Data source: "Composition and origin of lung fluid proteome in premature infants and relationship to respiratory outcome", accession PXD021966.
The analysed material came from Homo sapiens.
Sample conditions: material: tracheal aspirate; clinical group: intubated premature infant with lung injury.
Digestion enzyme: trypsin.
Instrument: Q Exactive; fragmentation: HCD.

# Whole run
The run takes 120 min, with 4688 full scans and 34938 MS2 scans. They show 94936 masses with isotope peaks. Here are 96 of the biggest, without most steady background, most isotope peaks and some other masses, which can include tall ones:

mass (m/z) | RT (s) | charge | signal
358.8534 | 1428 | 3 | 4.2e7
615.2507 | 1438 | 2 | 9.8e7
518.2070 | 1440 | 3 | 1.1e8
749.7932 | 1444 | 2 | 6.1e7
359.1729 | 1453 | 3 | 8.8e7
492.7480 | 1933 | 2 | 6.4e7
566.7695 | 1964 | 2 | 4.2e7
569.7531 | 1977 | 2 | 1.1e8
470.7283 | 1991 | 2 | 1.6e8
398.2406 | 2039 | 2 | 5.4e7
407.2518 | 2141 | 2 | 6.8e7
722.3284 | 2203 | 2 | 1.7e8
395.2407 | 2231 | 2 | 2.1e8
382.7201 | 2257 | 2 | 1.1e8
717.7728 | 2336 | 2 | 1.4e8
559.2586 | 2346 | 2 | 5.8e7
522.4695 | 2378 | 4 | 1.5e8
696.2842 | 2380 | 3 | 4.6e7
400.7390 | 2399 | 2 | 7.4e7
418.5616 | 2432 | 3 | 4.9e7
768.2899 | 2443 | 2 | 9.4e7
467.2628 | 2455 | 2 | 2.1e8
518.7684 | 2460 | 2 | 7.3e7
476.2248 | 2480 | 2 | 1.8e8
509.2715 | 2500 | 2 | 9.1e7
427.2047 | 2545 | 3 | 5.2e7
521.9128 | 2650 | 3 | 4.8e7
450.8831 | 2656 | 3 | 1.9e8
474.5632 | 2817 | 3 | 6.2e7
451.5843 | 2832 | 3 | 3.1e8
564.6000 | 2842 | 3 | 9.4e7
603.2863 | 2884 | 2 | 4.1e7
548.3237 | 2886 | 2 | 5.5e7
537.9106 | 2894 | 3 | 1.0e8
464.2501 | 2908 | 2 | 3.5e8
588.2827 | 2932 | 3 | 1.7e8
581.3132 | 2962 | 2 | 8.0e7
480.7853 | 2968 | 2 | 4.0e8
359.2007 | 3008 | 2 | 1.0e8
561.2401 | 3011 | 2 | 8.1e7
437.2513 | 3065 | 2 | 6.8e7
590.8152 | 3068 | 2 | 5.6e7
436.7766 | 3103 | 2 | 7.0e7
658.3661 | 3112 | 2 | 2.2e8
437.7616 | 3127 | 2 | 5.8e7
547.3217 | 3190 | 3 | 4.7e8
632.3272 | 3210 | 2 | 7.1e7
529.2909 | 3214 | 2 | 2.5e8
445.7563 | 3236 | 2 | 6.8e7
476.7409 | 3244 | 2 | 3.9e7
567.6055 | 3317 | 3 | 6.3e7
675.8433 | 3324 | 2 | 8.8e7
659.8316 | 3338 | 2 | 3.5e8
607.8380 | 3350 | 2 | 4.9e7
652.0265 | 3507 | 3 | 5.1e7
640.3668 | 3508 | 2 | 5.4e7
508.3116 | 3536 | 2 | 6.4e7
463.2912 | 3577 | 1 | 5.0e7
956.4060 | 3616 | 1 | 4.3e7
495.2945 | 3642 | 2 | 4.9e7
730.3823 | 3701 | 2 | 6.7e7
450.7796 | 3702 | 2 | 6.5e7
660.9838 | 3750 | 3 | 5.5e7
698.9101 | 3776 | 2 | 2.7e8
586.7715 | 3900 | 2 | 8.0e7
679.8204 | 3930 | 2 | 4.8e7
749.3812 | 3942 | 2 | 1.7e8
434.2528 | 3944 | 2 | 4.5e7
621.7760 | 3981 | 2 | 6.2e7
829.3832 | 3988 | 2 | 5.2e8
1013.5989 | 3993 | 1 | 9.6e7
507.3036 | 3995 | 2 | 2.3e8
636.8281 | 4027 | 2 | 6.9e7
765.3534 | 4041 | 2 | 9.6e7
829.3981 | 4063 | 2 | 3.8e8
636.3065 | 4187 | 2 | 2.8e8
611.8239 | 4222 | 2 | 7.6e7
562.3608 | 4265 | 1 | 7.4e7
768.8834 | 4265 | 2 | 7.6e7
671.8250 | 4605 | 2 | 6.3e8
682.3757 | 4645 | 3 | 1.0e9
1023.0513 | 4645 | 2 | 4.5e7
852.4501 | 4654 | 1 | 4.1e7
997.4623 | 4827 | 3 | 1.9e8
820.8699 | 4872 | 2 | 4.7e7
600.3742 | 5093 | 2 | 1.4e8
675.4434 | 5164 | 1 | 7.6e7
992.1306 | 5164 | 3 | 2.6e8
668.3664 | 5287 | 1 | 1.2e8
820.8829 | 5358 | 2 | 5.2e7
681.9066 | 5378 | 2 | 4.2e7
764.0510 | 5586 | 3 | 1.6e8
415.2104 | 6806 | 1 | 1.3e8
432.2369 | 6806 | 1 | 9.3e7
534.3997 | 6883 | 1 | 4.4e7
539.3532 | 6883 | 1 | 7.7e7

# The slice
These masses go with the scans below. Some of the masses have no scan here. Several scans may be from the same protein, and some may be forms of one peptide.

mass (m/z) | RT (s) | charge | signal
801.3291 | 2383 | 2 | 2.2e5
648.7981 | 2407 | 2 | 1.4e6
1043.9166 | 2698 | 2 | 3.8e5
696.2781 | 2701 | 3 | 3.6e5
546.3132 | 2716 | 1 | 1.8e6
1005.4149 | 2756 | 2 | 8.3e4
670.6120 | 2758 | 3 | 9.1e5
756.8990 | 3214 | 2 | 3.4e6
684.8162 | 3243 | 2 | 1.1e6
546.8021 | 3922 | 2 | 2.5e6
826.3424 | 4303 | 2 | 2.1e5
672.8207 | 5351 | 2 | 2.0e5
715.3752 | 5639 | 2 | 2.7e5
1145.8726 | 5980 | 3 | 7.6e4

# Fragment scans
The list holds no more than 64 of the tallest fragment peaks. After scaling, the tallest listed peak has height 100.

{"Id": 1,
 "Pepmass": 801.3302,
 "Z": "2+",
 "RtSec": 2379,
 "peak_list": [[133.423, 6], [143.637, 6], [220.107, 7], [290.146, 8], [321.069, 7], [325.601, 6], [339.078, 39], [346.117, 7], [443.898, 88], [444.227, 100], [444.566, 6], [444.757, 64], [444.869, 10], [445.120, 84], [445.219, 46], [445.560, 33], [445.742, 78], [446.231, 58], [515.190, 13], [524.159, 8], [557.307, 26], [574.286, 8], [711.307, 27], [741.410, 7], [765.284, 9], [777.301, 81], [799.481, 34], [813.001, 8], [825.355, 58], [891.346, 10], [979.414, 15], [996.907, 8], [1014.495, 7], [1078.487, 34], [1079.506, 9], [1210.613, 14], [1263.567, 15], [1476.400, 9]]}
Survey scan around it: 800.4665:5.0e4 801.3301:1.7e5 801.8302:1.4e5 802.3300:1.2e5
Ranking:
#1 HEM(+15.99)TPVNPGVGQC(+57.02)C(+57.02), 90%
Peak identities:
y7: 777.30
b7: 825.36
y2: 339.08
b10: 1078.49
b6: 711.31
b12: 1263.57
b9: 979.41
b4: 515.19
y8: 891.35
y4: 524.16
b10-CH4SO: 1014.50
y2-H2O: 321.07
int. GQC(+57.02): 346.12

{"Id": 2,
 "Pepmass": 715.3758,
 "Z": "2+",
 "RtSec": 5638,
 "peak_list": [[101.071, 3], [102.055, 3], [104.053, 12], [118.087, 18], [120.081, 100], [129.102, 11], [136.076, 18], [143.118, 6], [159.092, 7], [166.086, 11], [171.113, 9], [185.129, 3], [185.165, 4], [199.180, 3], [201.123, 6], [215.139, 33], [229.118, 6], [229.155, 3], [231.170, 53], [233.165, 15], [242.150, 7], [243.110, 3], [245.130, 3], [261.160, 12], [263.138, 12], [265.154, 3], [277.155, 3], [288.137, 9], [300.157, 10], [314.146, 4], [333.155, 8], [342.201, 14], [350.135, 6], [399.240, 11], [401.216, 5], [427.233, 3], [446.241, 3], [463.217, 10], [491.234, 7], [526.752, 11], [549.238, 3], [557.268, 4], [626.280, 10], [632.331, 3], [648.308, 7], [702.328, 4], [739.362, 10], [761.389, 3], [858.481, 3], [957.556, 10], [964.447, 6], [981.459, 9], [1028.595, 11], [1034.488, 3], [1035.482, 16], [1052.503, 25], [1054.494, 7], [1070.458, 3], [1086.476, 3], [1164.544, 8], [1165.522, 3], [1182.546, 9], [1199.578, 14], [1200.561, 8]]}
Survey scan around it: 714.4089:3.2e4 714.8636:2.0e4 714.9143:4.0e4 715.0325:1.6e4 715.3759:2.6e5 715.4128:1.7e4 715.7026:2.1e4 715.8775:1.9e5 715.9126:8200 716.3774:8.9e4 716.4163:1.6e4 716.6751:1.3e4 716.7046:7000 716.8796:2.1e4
Ranking:
#1 LGEYYLQNAFLV, 99%
Peak identities:
immonium F: 120.08
y2: 231.17
b9: 1052.50
immonium Y: 136.08
y1: 118.09
b9-NH3: 1035.48
int. FL-CO: 233.17
b10: 1199.58
int. FL: 261.16
b3: 300.16
b6: 739.36
b4: 463.22
b5: 626.28
b10-NH3: 1182.55
b2: 171.11
b8: 981.46
int. NAF: 333.16
int. LQ: 242.15
int. GEY: 350.14
b8-NH3: 964.45
a2: 143.12
int. QNA: 314.15
immonium Q: 101.07
int. LQNA: 427.23
int. YL: 277.16
int. QN: 243.11
immonium E: 102.06
b9-H2O: 1034.49
int. NAFL: 446.24

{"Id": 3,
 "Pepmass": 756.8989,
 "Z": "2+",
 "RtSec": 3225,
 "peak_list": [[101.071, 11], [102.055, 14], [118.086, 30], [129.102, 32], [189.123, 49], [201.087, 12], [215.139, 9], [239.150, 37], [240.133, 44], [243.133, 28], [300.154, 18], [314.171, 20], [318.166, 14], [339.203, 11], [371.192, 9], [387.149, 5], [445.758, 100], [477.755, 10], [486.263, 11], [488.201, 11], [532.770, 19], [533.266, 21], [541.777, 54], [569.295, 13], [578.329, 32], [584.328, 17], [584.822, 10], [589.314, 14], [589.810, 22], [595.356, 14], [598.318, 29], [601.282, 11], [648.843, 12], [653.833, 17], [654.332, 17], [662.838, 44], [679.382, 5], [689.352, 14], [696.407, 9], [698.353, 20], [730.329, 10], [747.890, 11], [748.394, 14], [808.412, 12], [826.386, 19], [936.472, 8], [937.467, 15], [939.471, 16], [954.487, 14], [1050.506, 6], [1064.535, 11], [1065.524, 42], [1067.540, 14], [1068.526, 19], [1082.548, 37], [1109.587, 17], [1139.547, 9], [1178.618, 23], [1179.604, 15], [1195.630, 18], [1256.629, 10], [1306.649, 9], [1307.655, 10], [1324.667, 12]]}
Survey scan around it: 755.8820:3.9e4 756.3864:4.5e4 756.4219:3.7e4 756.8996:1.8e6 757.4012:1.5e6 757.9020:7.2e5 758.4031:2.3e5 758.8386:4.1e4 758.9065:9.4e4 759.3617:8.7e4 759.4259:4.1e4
Ranking:
#1 QKPQITEEQLEAV, 99%
Peak identities:
b9 2+: 541.78
y2: 189.12
b2-NH3: 240.13
b11 2+: 662.84
b9-NH3: 1065.52
b2-H2O: 239.15
b9: 1082.55
b5-NH3: 578.33
y1: 118.09
b10 2+: 598.32
int. LE: 243.13
b10-NH3 2+: 589.81
b9-NH3 2+: 533.27
b12 2+: 698.35
int. LEA: 314.17
b9-H2O 2+: 532.77
y3-H2O: 300.15
b10: 1195.63
b11-NH3 2+: 654.33
b11-H2O 2+: 653.83
b8-NH3: 937.47
b5: 595.36
b8: 954.49
b12-H2O 2+: 689.35
immonium E: 102.06
y3: 318.17
b10-H2O 2+: 589.31
prec-H2O 2+ isotope: 748.39
int. PQITE: 569.30
b11: 1324.67
b7-NH3: 808.41
int. EA: 201.09
a1: 101.07
b9-H2O: 1064.54
prec-H2O 2+: 747.89
int. PQI: 339.20
int. TEEQ: 488.20
y11: 1256.63
b11-NH3: 1307.66
int. IT: 215.14
int. EQL: 371.19
b11-H2O: 1306.65
b6: 696.41
b8-H2O: 936.47
b6-NH3: 679.38
int. EEQ: 387.15

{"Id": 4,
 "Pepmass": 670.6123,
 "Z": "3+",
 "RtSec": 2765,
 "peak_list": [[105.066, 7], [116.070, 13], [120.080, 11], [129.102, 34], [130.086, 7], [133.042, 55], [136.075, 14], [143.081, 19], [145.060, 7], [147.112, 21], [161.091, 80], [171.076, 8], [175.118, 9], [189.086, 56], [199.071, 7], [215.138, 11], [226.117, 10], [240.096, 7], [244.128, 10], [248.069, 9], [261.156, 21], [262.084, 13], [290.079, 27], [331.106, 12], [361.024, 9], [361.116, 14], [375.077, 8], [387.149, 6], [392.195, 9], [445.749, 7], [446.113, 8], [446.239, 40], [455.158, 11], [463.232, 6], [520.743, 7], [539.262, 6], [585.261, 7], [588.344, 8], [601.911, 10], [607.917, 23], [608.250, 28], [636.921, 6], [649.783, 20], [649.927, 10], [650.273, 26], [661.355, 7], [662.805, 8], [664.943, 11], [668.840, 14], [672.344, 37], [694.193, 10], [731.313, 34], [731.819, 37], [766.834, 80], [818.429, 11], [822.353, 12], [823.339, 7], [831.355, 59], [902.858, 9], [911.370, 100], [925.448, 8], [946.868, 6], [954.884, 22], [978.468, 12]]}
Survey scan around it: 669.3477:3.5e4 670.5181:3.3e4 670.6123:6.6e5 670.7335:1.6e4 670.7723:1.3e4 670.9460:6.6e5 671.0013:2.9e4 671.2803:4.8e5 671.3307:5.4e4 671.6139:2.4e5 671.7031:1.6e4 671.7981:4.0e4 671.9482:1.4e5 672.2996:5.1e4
Ranking:
#1 TSC(+57.02)EAYEEDRETFMNK, 99%
Peak identities:
y14 2+: 911.37
a2: 161.09
y12 2+: 766.83
y13 2+: 831.36
b2: 189.09
immonium C(cam): 133.04
y11 2+ isotope: 731.82
y11 2+: 731.31
y1-H2O: 129.10
y14 3+ isotope: 608.25
int. C(+57.02)E: 290.08
y14 3+: 607.92
y15 2+: 954.88
y2: 261.16
y1: 147.11
y10 2+: 649.78
int. C(+57.02)EA: 361.12
immonium Y: 136.08
int. C(+57.02)E-CO: 262.08
b3-H2O: 331.11
y13-H2O 2+: 822.35
immonium F: 120.08
y2-NH3: 244.13
y3: 392.20
y14-NH3 2+: 902.86
int. SC(+57.02): 248.07
y7: 925.45
b2-H2O: 171.08
y8 2+: 520.74
y1-NH3: 130.09
y9 2+: 585.26
y7 2+: 463.23
y4: 539.26

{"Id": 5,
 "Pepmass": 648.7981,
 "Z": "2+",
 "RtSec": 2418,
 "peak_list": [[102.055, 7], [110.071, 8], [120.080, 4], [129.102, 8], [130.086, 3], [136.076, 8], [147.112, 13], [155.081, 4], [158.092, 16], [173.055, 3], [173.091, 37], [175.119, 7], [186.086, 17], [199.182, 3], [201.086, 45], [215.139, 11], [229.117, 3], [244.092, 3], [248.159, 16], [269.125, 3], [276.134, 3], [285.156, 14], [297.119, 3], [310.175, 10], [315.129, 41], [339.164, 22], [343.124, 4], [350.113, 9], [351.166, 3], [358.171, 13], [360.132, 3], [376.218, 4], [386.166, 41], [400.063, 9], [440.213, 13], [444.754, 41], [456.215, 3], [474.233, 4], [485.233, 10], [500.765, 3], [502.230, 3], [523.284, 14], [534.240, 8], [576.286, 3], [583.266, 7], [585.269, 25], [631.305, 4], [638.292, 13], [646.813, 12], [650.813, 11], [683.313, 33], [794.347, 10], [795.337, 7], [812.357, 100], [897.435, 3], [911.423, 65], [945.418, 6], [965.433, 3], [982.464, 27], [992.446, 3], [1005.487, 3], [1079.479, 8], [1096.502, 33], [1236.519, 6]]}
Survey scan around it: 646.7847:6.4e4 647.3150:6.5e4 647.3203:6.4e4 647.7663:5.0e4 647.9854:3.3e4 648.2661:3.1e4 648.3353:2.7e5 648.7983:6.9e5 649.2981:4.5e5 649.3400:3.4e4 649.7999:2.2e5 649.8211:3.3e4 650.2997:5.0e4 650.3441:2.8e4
Ranking:
#1 AENAVEC(+57.02)FQTK, 99%
Peak identities:
y6: 812.36
y7: 911.42
b2: 201.09
b4: 386.17
b3: 315.13
a2: 173.09
y5: 683.31
y9: 1096.50
y8: 982.46
int. NA: 186.09
y2: 248.16
int. NA-CO: 158.09
y4: 523.28
int. NAV: 285.16
y1: 147.11
a4: 358.17
b5: 485.23
y6-H2O: 794.35
y9-NH3: 1079.48
y1-H2O: 129.10
y6-NH3: 795.34
immonium E: 102.06
y3: 376.22
immonium F: 120.08
int. VE: 229.12
y8-NH3: 965.43
b3-H2O: 297.12
int. EN: 244.09
int. FQ: 276.13
y7 2+: 456.22
y1-NH3: 130.09

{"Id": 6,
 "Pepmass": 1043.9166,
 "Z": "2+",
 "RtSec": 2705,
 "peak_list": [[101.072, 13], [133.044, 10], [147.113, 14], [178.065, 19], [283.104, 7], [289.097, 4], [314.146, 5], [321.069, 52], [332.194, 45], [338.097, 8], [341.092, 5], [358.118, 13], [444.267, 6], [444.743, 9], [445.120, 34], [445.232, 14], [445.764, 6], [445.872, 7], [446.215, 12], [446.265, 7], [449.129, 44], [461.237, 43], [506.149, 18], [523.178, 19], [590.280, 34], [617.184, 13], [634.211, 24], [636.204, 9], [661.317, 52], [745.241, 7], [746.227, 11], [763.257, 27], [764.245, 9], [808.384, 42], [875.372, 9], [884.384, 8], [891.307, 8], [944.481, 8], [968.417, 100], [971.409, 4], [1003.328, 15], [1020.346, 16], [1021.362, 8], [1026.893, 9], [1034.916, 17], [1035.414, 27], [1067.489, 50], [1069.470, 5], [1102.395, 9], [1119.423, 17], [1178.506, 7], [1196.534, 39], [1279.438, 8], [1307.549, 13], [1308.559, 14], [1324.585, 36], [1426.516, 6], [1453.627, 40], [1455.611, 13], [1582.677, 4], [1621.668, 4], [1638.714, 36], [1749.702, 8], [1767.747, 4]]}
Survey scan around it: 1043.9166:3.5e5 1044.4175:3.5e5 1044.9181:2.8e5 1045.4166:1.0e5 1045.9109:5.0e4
Ranking:
#1 C(+57.02)C(+57.02)QGQEQEVC(+57.02)FAEEGQK, 99%
Peak identities:
y8: 968.42
b2: 321.07
y6: 661.32
y9: 1067.49
y3: 332.19
b3: 449.13
y4: 461.24
y7: 808.38
y12: 1453.63
y10: 1196.53
y14: 1638.71
y11: 1324.59
y5: 590.28
prec-NH3 2+: 1035.41
b6: 763.26
b5: 634.21
b4: 506.15
prec-H2O 2+: 1034.92
b9: 1119.42
b8: 1020.35
b8-NH3: 1003.33
y11-NH3 isotope: 1308.56
y1: 147.11
immonium Q: 101.07
y11-NH3: 1307.55
b5-NH3: 617.18
b6-NH3: 746.23
a1: 133.04
b9-NH3: 1102.40
y15-NH3 2+: 875.37
b7: 891.31
b10: 1279.44
y10-H2O: 1178.51
b6-H2O: 745.24
b11: 1426.52
int. QGQ: 314.15
int. C(+57.02)Q: 289.10
y14-NH3: 1621.67

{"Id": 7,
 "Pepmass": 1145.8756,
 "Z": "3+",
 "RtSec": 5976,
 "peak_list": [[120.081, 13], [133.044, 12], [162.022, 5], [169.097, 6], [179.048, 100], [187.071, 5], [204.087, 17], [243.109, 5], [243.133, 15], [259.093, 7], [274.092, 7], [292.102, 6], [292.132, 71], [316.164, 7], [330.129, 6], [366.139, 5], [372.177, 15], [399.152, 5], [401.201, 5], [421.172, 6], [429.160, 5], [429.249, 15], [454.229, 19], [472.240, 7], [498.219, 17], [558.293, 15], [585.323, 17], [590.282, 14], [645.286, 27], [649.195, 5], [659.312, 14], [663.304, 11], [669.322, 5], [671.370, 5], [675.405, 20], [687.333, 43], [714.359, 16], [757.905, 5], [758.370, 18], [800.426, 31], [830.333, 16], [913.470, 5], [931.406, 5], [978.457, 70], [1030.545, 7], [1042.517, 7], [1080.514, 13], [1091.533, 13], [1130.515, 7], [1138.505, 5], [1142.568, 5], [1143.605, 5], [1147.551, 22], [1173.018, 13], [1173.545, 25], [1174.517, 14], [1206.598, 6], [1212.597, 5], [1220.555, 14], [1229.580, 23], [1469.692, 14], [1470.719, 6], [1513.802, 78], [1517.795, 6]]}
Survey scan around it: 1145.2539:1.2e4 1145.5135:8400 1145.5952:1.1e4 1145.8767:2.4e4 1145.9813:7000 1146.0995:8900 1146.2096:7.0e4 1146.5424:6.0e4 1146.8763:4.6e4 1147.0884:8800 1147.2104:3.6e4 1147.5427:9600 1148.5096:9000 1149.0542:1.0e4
Ranking:
#1 DALTAIEKPTGDEQSSGC(+57.02)LENQLPAFLEELC(+57.02), 90%
Peak identities:
y1: 179.05
y2: 292.13
y8: 978.46
int. PAFLEE: 687.33
y5-H2O: 645.29
b23 2+: 1229.58
b5-H2O: 454.23
b6: 585.32
b7: 714.36
int. LPAF: 429.25
int. IE: 243.13
int. LEE: 372.18
int. PAFLE: 558.29
b23-H2O 2+: 1220.56
b14: 1469.69
immonium F: 120.08
y9: 1091.53
b22 2+: 1173.02
immonium C(cam): 133.04
y5: 663.30
b5: 472.24
int. EE: 259.09
int. PAF: 316.16
y3: 421.17
int. PA: 169.10
b12: 1212.60
b4: 401.20
b2: 187.07
int. NQ: 243.11

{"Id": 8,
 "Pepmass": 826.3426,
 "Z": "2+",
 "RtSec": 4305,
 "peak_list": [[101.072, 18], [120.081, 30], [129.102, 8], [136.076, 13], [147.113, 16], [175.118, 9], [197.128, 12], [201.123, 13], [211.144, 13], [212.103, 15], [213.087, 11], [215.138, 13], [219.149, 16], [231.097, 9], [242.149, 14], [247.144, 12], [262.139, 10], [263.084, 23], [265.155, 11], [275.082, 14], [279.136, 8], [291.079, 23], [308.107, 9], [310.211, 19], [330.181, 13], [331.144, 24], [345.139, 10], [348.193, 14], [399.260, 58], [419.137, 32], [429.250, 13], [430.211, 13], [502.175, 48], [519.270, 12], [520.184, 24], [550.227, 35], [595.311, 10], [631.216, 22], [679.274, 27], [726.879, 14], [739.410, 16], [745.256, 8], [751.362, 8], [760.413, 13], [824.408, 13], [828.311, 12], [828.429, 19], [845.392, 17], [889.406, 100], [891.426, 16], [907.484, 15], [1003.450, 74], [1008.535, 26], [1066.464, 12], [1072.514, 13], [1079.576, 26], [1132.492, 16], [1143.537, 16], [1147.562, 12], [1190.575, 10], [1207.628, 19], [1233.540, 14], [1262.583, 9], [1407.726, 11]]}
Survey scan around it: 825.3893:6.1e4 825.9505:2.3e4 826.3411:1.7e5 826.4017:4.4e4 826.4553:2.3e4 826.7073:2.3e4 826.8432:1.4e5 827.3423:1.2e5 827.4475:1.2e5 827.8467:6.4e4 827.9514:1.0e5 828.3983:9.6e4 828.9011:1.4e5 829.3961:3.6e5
Ranking:
#1 C(+39.99)FQTENPLEC(+57.02)QDK, 75%
Peak identities:
y7: 889.41
y8: 1003.45
b4-H2O: 502.18
y4: 550.23
b3: 419.14
immonium F: 120.08
y5: 679.27
b4: 520.18
a2: 263.08
b2: 291.08
b5-H2O: 631.22
immonium Q: 101.07
y9: 1132.49
y1: 147.11
int. NP: 212.10
y10: 1233.54
int. PL: 211.14
int. TE-H2O: 213.09
y2: 262.14
int. TEN: 345.14
int. TE: 231.10
b6-H2O: 745.26
y1-H2O: 129.10

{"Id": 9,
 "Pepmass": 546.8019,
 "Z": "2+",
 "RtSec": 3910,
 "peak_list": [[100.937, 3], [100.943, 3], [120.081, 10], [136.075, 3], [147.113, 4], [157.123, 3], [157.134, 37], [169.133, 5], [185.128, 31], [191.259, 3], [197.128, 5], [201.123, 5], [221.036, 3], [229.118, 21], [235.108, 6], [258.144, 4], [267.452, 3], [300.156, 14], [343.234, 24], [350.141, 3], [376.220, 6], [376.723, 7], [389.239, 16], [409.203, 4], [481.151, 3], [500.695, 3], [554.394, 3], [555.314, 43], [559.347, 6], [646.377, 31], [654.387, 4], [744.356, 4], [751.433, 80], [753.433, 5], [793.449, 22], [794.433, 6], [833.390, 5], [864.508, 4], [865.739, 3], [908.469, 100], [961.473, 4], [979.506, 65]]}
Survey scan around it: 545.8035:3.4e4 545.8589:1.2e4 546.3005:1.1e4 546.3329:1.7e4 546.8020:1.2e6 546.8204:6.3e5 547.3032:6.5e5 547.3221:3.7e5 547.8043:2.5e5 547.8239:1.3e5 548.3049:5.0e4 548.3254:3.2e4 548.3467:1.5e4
Ranking:
#1 IADFSGLLEK, 99%
Peak identities:
y8: 908.47
y9: 979.51
a2: 157.13
b2: 185.13
y6: 646.38
y7: 793.45
y3: 389.24
b3: 300.16
immonium F: 120.08
y5: 559.35
int. FS: 235.11
y1: 147.11
y2-H2O: 258.14

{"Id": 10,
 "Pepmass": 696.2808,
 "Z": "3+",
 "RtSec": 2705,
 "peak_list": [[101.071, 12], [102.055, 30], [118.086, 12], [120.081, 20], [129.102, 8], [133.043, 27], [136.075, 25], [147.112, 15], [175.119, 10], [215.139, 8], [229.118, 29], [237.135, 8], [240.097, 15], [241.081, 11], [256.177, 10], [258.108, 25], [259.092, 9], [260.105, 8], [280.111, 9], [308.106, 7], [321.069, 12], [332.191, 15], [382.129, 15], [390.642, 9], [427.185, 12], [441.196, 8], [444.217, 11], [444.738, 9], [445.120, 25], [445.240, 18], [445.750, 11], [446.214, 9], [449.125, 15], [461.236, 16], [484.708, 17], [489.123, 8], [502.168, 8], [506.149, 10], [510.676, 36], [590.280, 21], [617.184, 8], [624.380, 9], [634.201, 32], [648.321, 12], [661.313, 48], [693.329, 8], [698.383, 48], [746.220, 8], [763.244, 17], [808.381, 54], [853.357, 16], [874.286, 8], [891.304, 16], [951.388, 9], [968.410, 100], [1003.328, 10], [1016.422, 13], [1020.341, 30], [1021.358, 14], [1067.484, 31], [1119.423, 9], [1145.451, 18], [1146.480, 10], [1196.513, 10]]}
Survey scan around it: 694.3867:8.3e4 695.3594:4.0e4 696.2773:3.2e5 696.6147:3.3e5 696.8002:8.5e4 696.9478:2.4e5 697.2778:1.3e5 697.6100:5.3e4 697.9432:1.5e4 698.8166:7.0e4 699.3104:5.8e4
The same neutral mass as scan 6, at another charge and at about the same time. The peaks in common include that scan's y3, y4, y5, y6, y7, y8, y9 and y10.
Ranking:
#1 C(+57.02)C(+57.02)QGQEQEVC(+57.02)FAEEGQK, 99%
Peak identities:
y8: 968.41
y7: 808.38
y6: 661.31
b5: 634.20
y9: 1067.48
b8: 1020.34
immonium E: 102.06
int. EV: 229.12
a1: 133.04
int. QE: 258.11
y5: 590.28
immonium F: 120.08
y8 2+: 484.71
b6: 763.24
y4: 461.24
b7: 891.30
b3: 449.13
int. QE-H2O: 240.10
y1: 147.11
y3: 332.19
immonium Q: 101.07
b2: 321.07
y4-NH3: 444.22
int. EE-H2O: 241.08
b4: 506.15
b8-NH3: 1003.33
y10: 1196.51
int. EE: 259.09
y8-NH3: 951.39
b9: 1119.42
int. C(+57.02)F-CO: 280.11
y1-H2O: 129.10
b6-NH3: 746.22
int. VC(+57.02): 260.11
b5-NH3: 617.18
b7-NH3: 874.29
b4-NH3: 489.12
int. C(+57.02)F: 308.11

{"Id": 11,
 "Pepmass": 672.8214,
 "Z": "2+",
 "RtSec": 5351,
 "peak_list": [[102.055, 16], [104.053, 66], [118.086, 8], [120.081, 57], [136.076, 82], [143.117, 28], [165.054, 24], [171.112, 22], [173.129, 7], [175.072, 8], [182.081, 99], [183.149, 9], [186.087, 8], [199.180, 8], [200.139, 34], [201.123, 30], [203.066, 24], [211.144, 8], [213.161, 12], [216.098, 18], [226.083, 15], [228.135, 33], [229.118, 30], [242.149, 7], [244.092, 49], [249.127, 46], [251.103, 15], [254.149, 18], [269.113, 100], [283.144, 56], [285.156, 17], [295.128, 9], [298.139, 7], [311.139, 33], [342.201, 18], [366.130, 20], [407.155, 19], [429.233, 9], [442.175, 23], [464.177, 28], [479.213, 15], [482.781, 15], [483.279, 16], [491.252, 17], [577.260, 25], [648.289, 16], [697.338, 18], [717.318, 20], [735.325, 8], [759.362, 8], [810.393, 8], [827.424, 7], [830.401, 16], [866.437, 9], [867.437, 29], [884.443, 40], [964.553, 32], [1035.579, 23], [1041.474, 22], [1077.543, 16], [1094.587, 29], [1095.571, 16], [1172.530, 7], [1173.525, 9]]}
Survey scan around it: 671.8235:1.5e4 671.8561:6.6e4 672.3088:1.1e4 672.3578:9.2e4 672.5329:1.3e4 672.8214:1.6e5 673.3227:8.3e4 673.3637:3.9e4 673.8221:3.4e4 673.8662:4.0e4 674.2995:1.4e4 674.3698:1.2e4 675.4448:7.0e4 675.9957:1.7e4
Ranking:
#1 NEYGIASILDSY, 99%
Peak identities:
y2: 269.11
y1: 182.08
immonium Y: 136.08
b2: 244.09
b4: 464.18
b5: 577.26
y3-H2O: 366.13
b7-H2O: 717.32
b3: 407.16
a2: 216.10
y6: 697.34
int. ILD: 342.20
b8-H2O: 830.40
immonium E: 102.06
y2-H2O: 251.10
y4-H2O: 479.21
b2-H2O: 226.08
int. SILD: 429.23
b7: 735.33
int. GIA: 242.15

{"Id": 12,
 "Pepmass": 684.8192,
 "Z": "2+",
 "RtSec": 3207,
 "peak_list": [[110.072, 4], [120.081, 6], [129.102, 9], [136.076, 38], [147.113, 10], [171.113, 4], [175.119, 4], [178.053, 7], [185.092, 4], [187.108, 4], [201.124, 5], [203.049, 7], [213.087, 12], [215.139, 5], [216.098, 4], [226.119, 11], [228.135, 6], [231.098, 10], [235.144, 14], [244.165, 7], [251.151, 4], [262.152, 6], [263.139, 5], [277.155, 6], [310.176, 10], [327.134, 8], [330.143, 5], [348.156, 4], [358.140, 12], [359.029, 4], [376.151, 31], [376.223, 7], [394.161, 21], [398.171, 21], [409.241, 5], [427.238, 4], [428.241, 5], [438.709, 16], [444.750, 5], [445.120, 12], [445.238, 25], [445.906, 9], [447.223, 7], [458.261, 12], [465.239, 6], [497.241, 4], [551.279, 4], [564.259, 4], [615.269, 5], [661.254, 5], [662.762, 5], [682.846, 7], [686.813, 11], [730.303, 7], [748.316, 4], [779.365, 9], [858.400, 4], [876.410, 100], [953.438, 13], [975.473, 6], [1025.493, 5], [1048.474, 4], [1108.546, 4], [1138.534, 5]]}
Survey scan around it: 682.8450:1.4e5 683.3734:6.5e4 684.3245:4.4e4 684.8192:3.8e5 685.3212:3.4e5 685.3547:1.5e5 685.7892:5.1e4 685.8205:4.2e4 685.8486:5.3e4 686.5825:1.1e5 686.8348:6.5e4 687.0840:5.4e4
Ranking:
#1 ETYVPPAFSDDK, 85%
Peak identities:
y8: 876.41
immonium Y: 136.08
b3-H2O: 376.15
b3: 394.16
y8 2+: 438.71
int. YV-CO: 235.14
b2-H2O: 213.09
b2: 231.10
y1: 147.11
y1-H2O: 129.10
y7: 779.37
immonium F: 120.08
y9: 975.47
int. YV: 263.14
y10: 1138.53
y8-H2O: 858.40

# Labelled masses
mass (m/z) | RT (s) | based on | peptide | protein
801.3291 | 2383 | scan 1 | HEM(+15.99)TPVNPGVGQC(+57.02)C(+57.02) | AFP
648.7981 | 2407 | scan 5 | AENAVEC(+57.02)FQTK | AFP
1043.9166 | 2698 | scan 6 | C(+57.02)C(+57.02)QGQEQEVC(+57.02)FAEEGQK | AFP
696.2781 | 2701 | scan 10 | C(+57.02)C(+57.02)QGQEQEVC(+57.02)FAEEGQK | AFP
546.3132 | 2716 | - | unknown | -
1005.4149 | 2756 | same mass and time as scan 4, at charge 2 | TSC(+57.02)EAYEEDRETFMNK | AFP
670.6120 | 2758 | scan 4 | TSC(+57.02)EAYEEDRETFMNK | AFP
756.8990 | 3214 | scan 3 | QKPQITEEQLEAV | AFP
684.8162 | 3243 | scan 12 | ETYVPPAFSDDK | AFP
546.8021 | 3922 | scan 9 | IADFSGLLEK | AFP
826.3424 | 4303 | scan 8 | C(+39.99)FQTENPLEC(+57.02)QDK (uncertain) | AFP, if the peptide is right
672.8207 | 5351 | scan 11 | NEYGIASILDSY | AFP
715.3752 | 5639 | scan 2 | LGEYYLQNAFLV | AFP
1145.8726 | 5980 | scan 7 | DALTAIEKPTGDEQSSGC(+57.02)LENQLPAFLEELC(+57.02) | AFP

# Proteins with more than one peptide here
- Scans 1, 2, 3, 4, 5, 6, 7, 9, 10, 11 and 12: 10 peptides of Alpha-fetoprotein (AFP, P02771). These scans cover residues 24-35, 69-99, 146-161, 195-205, 422-433, 488-501, 519-530 and 559-598 of its 609 residues. Scan 8 may belong here too.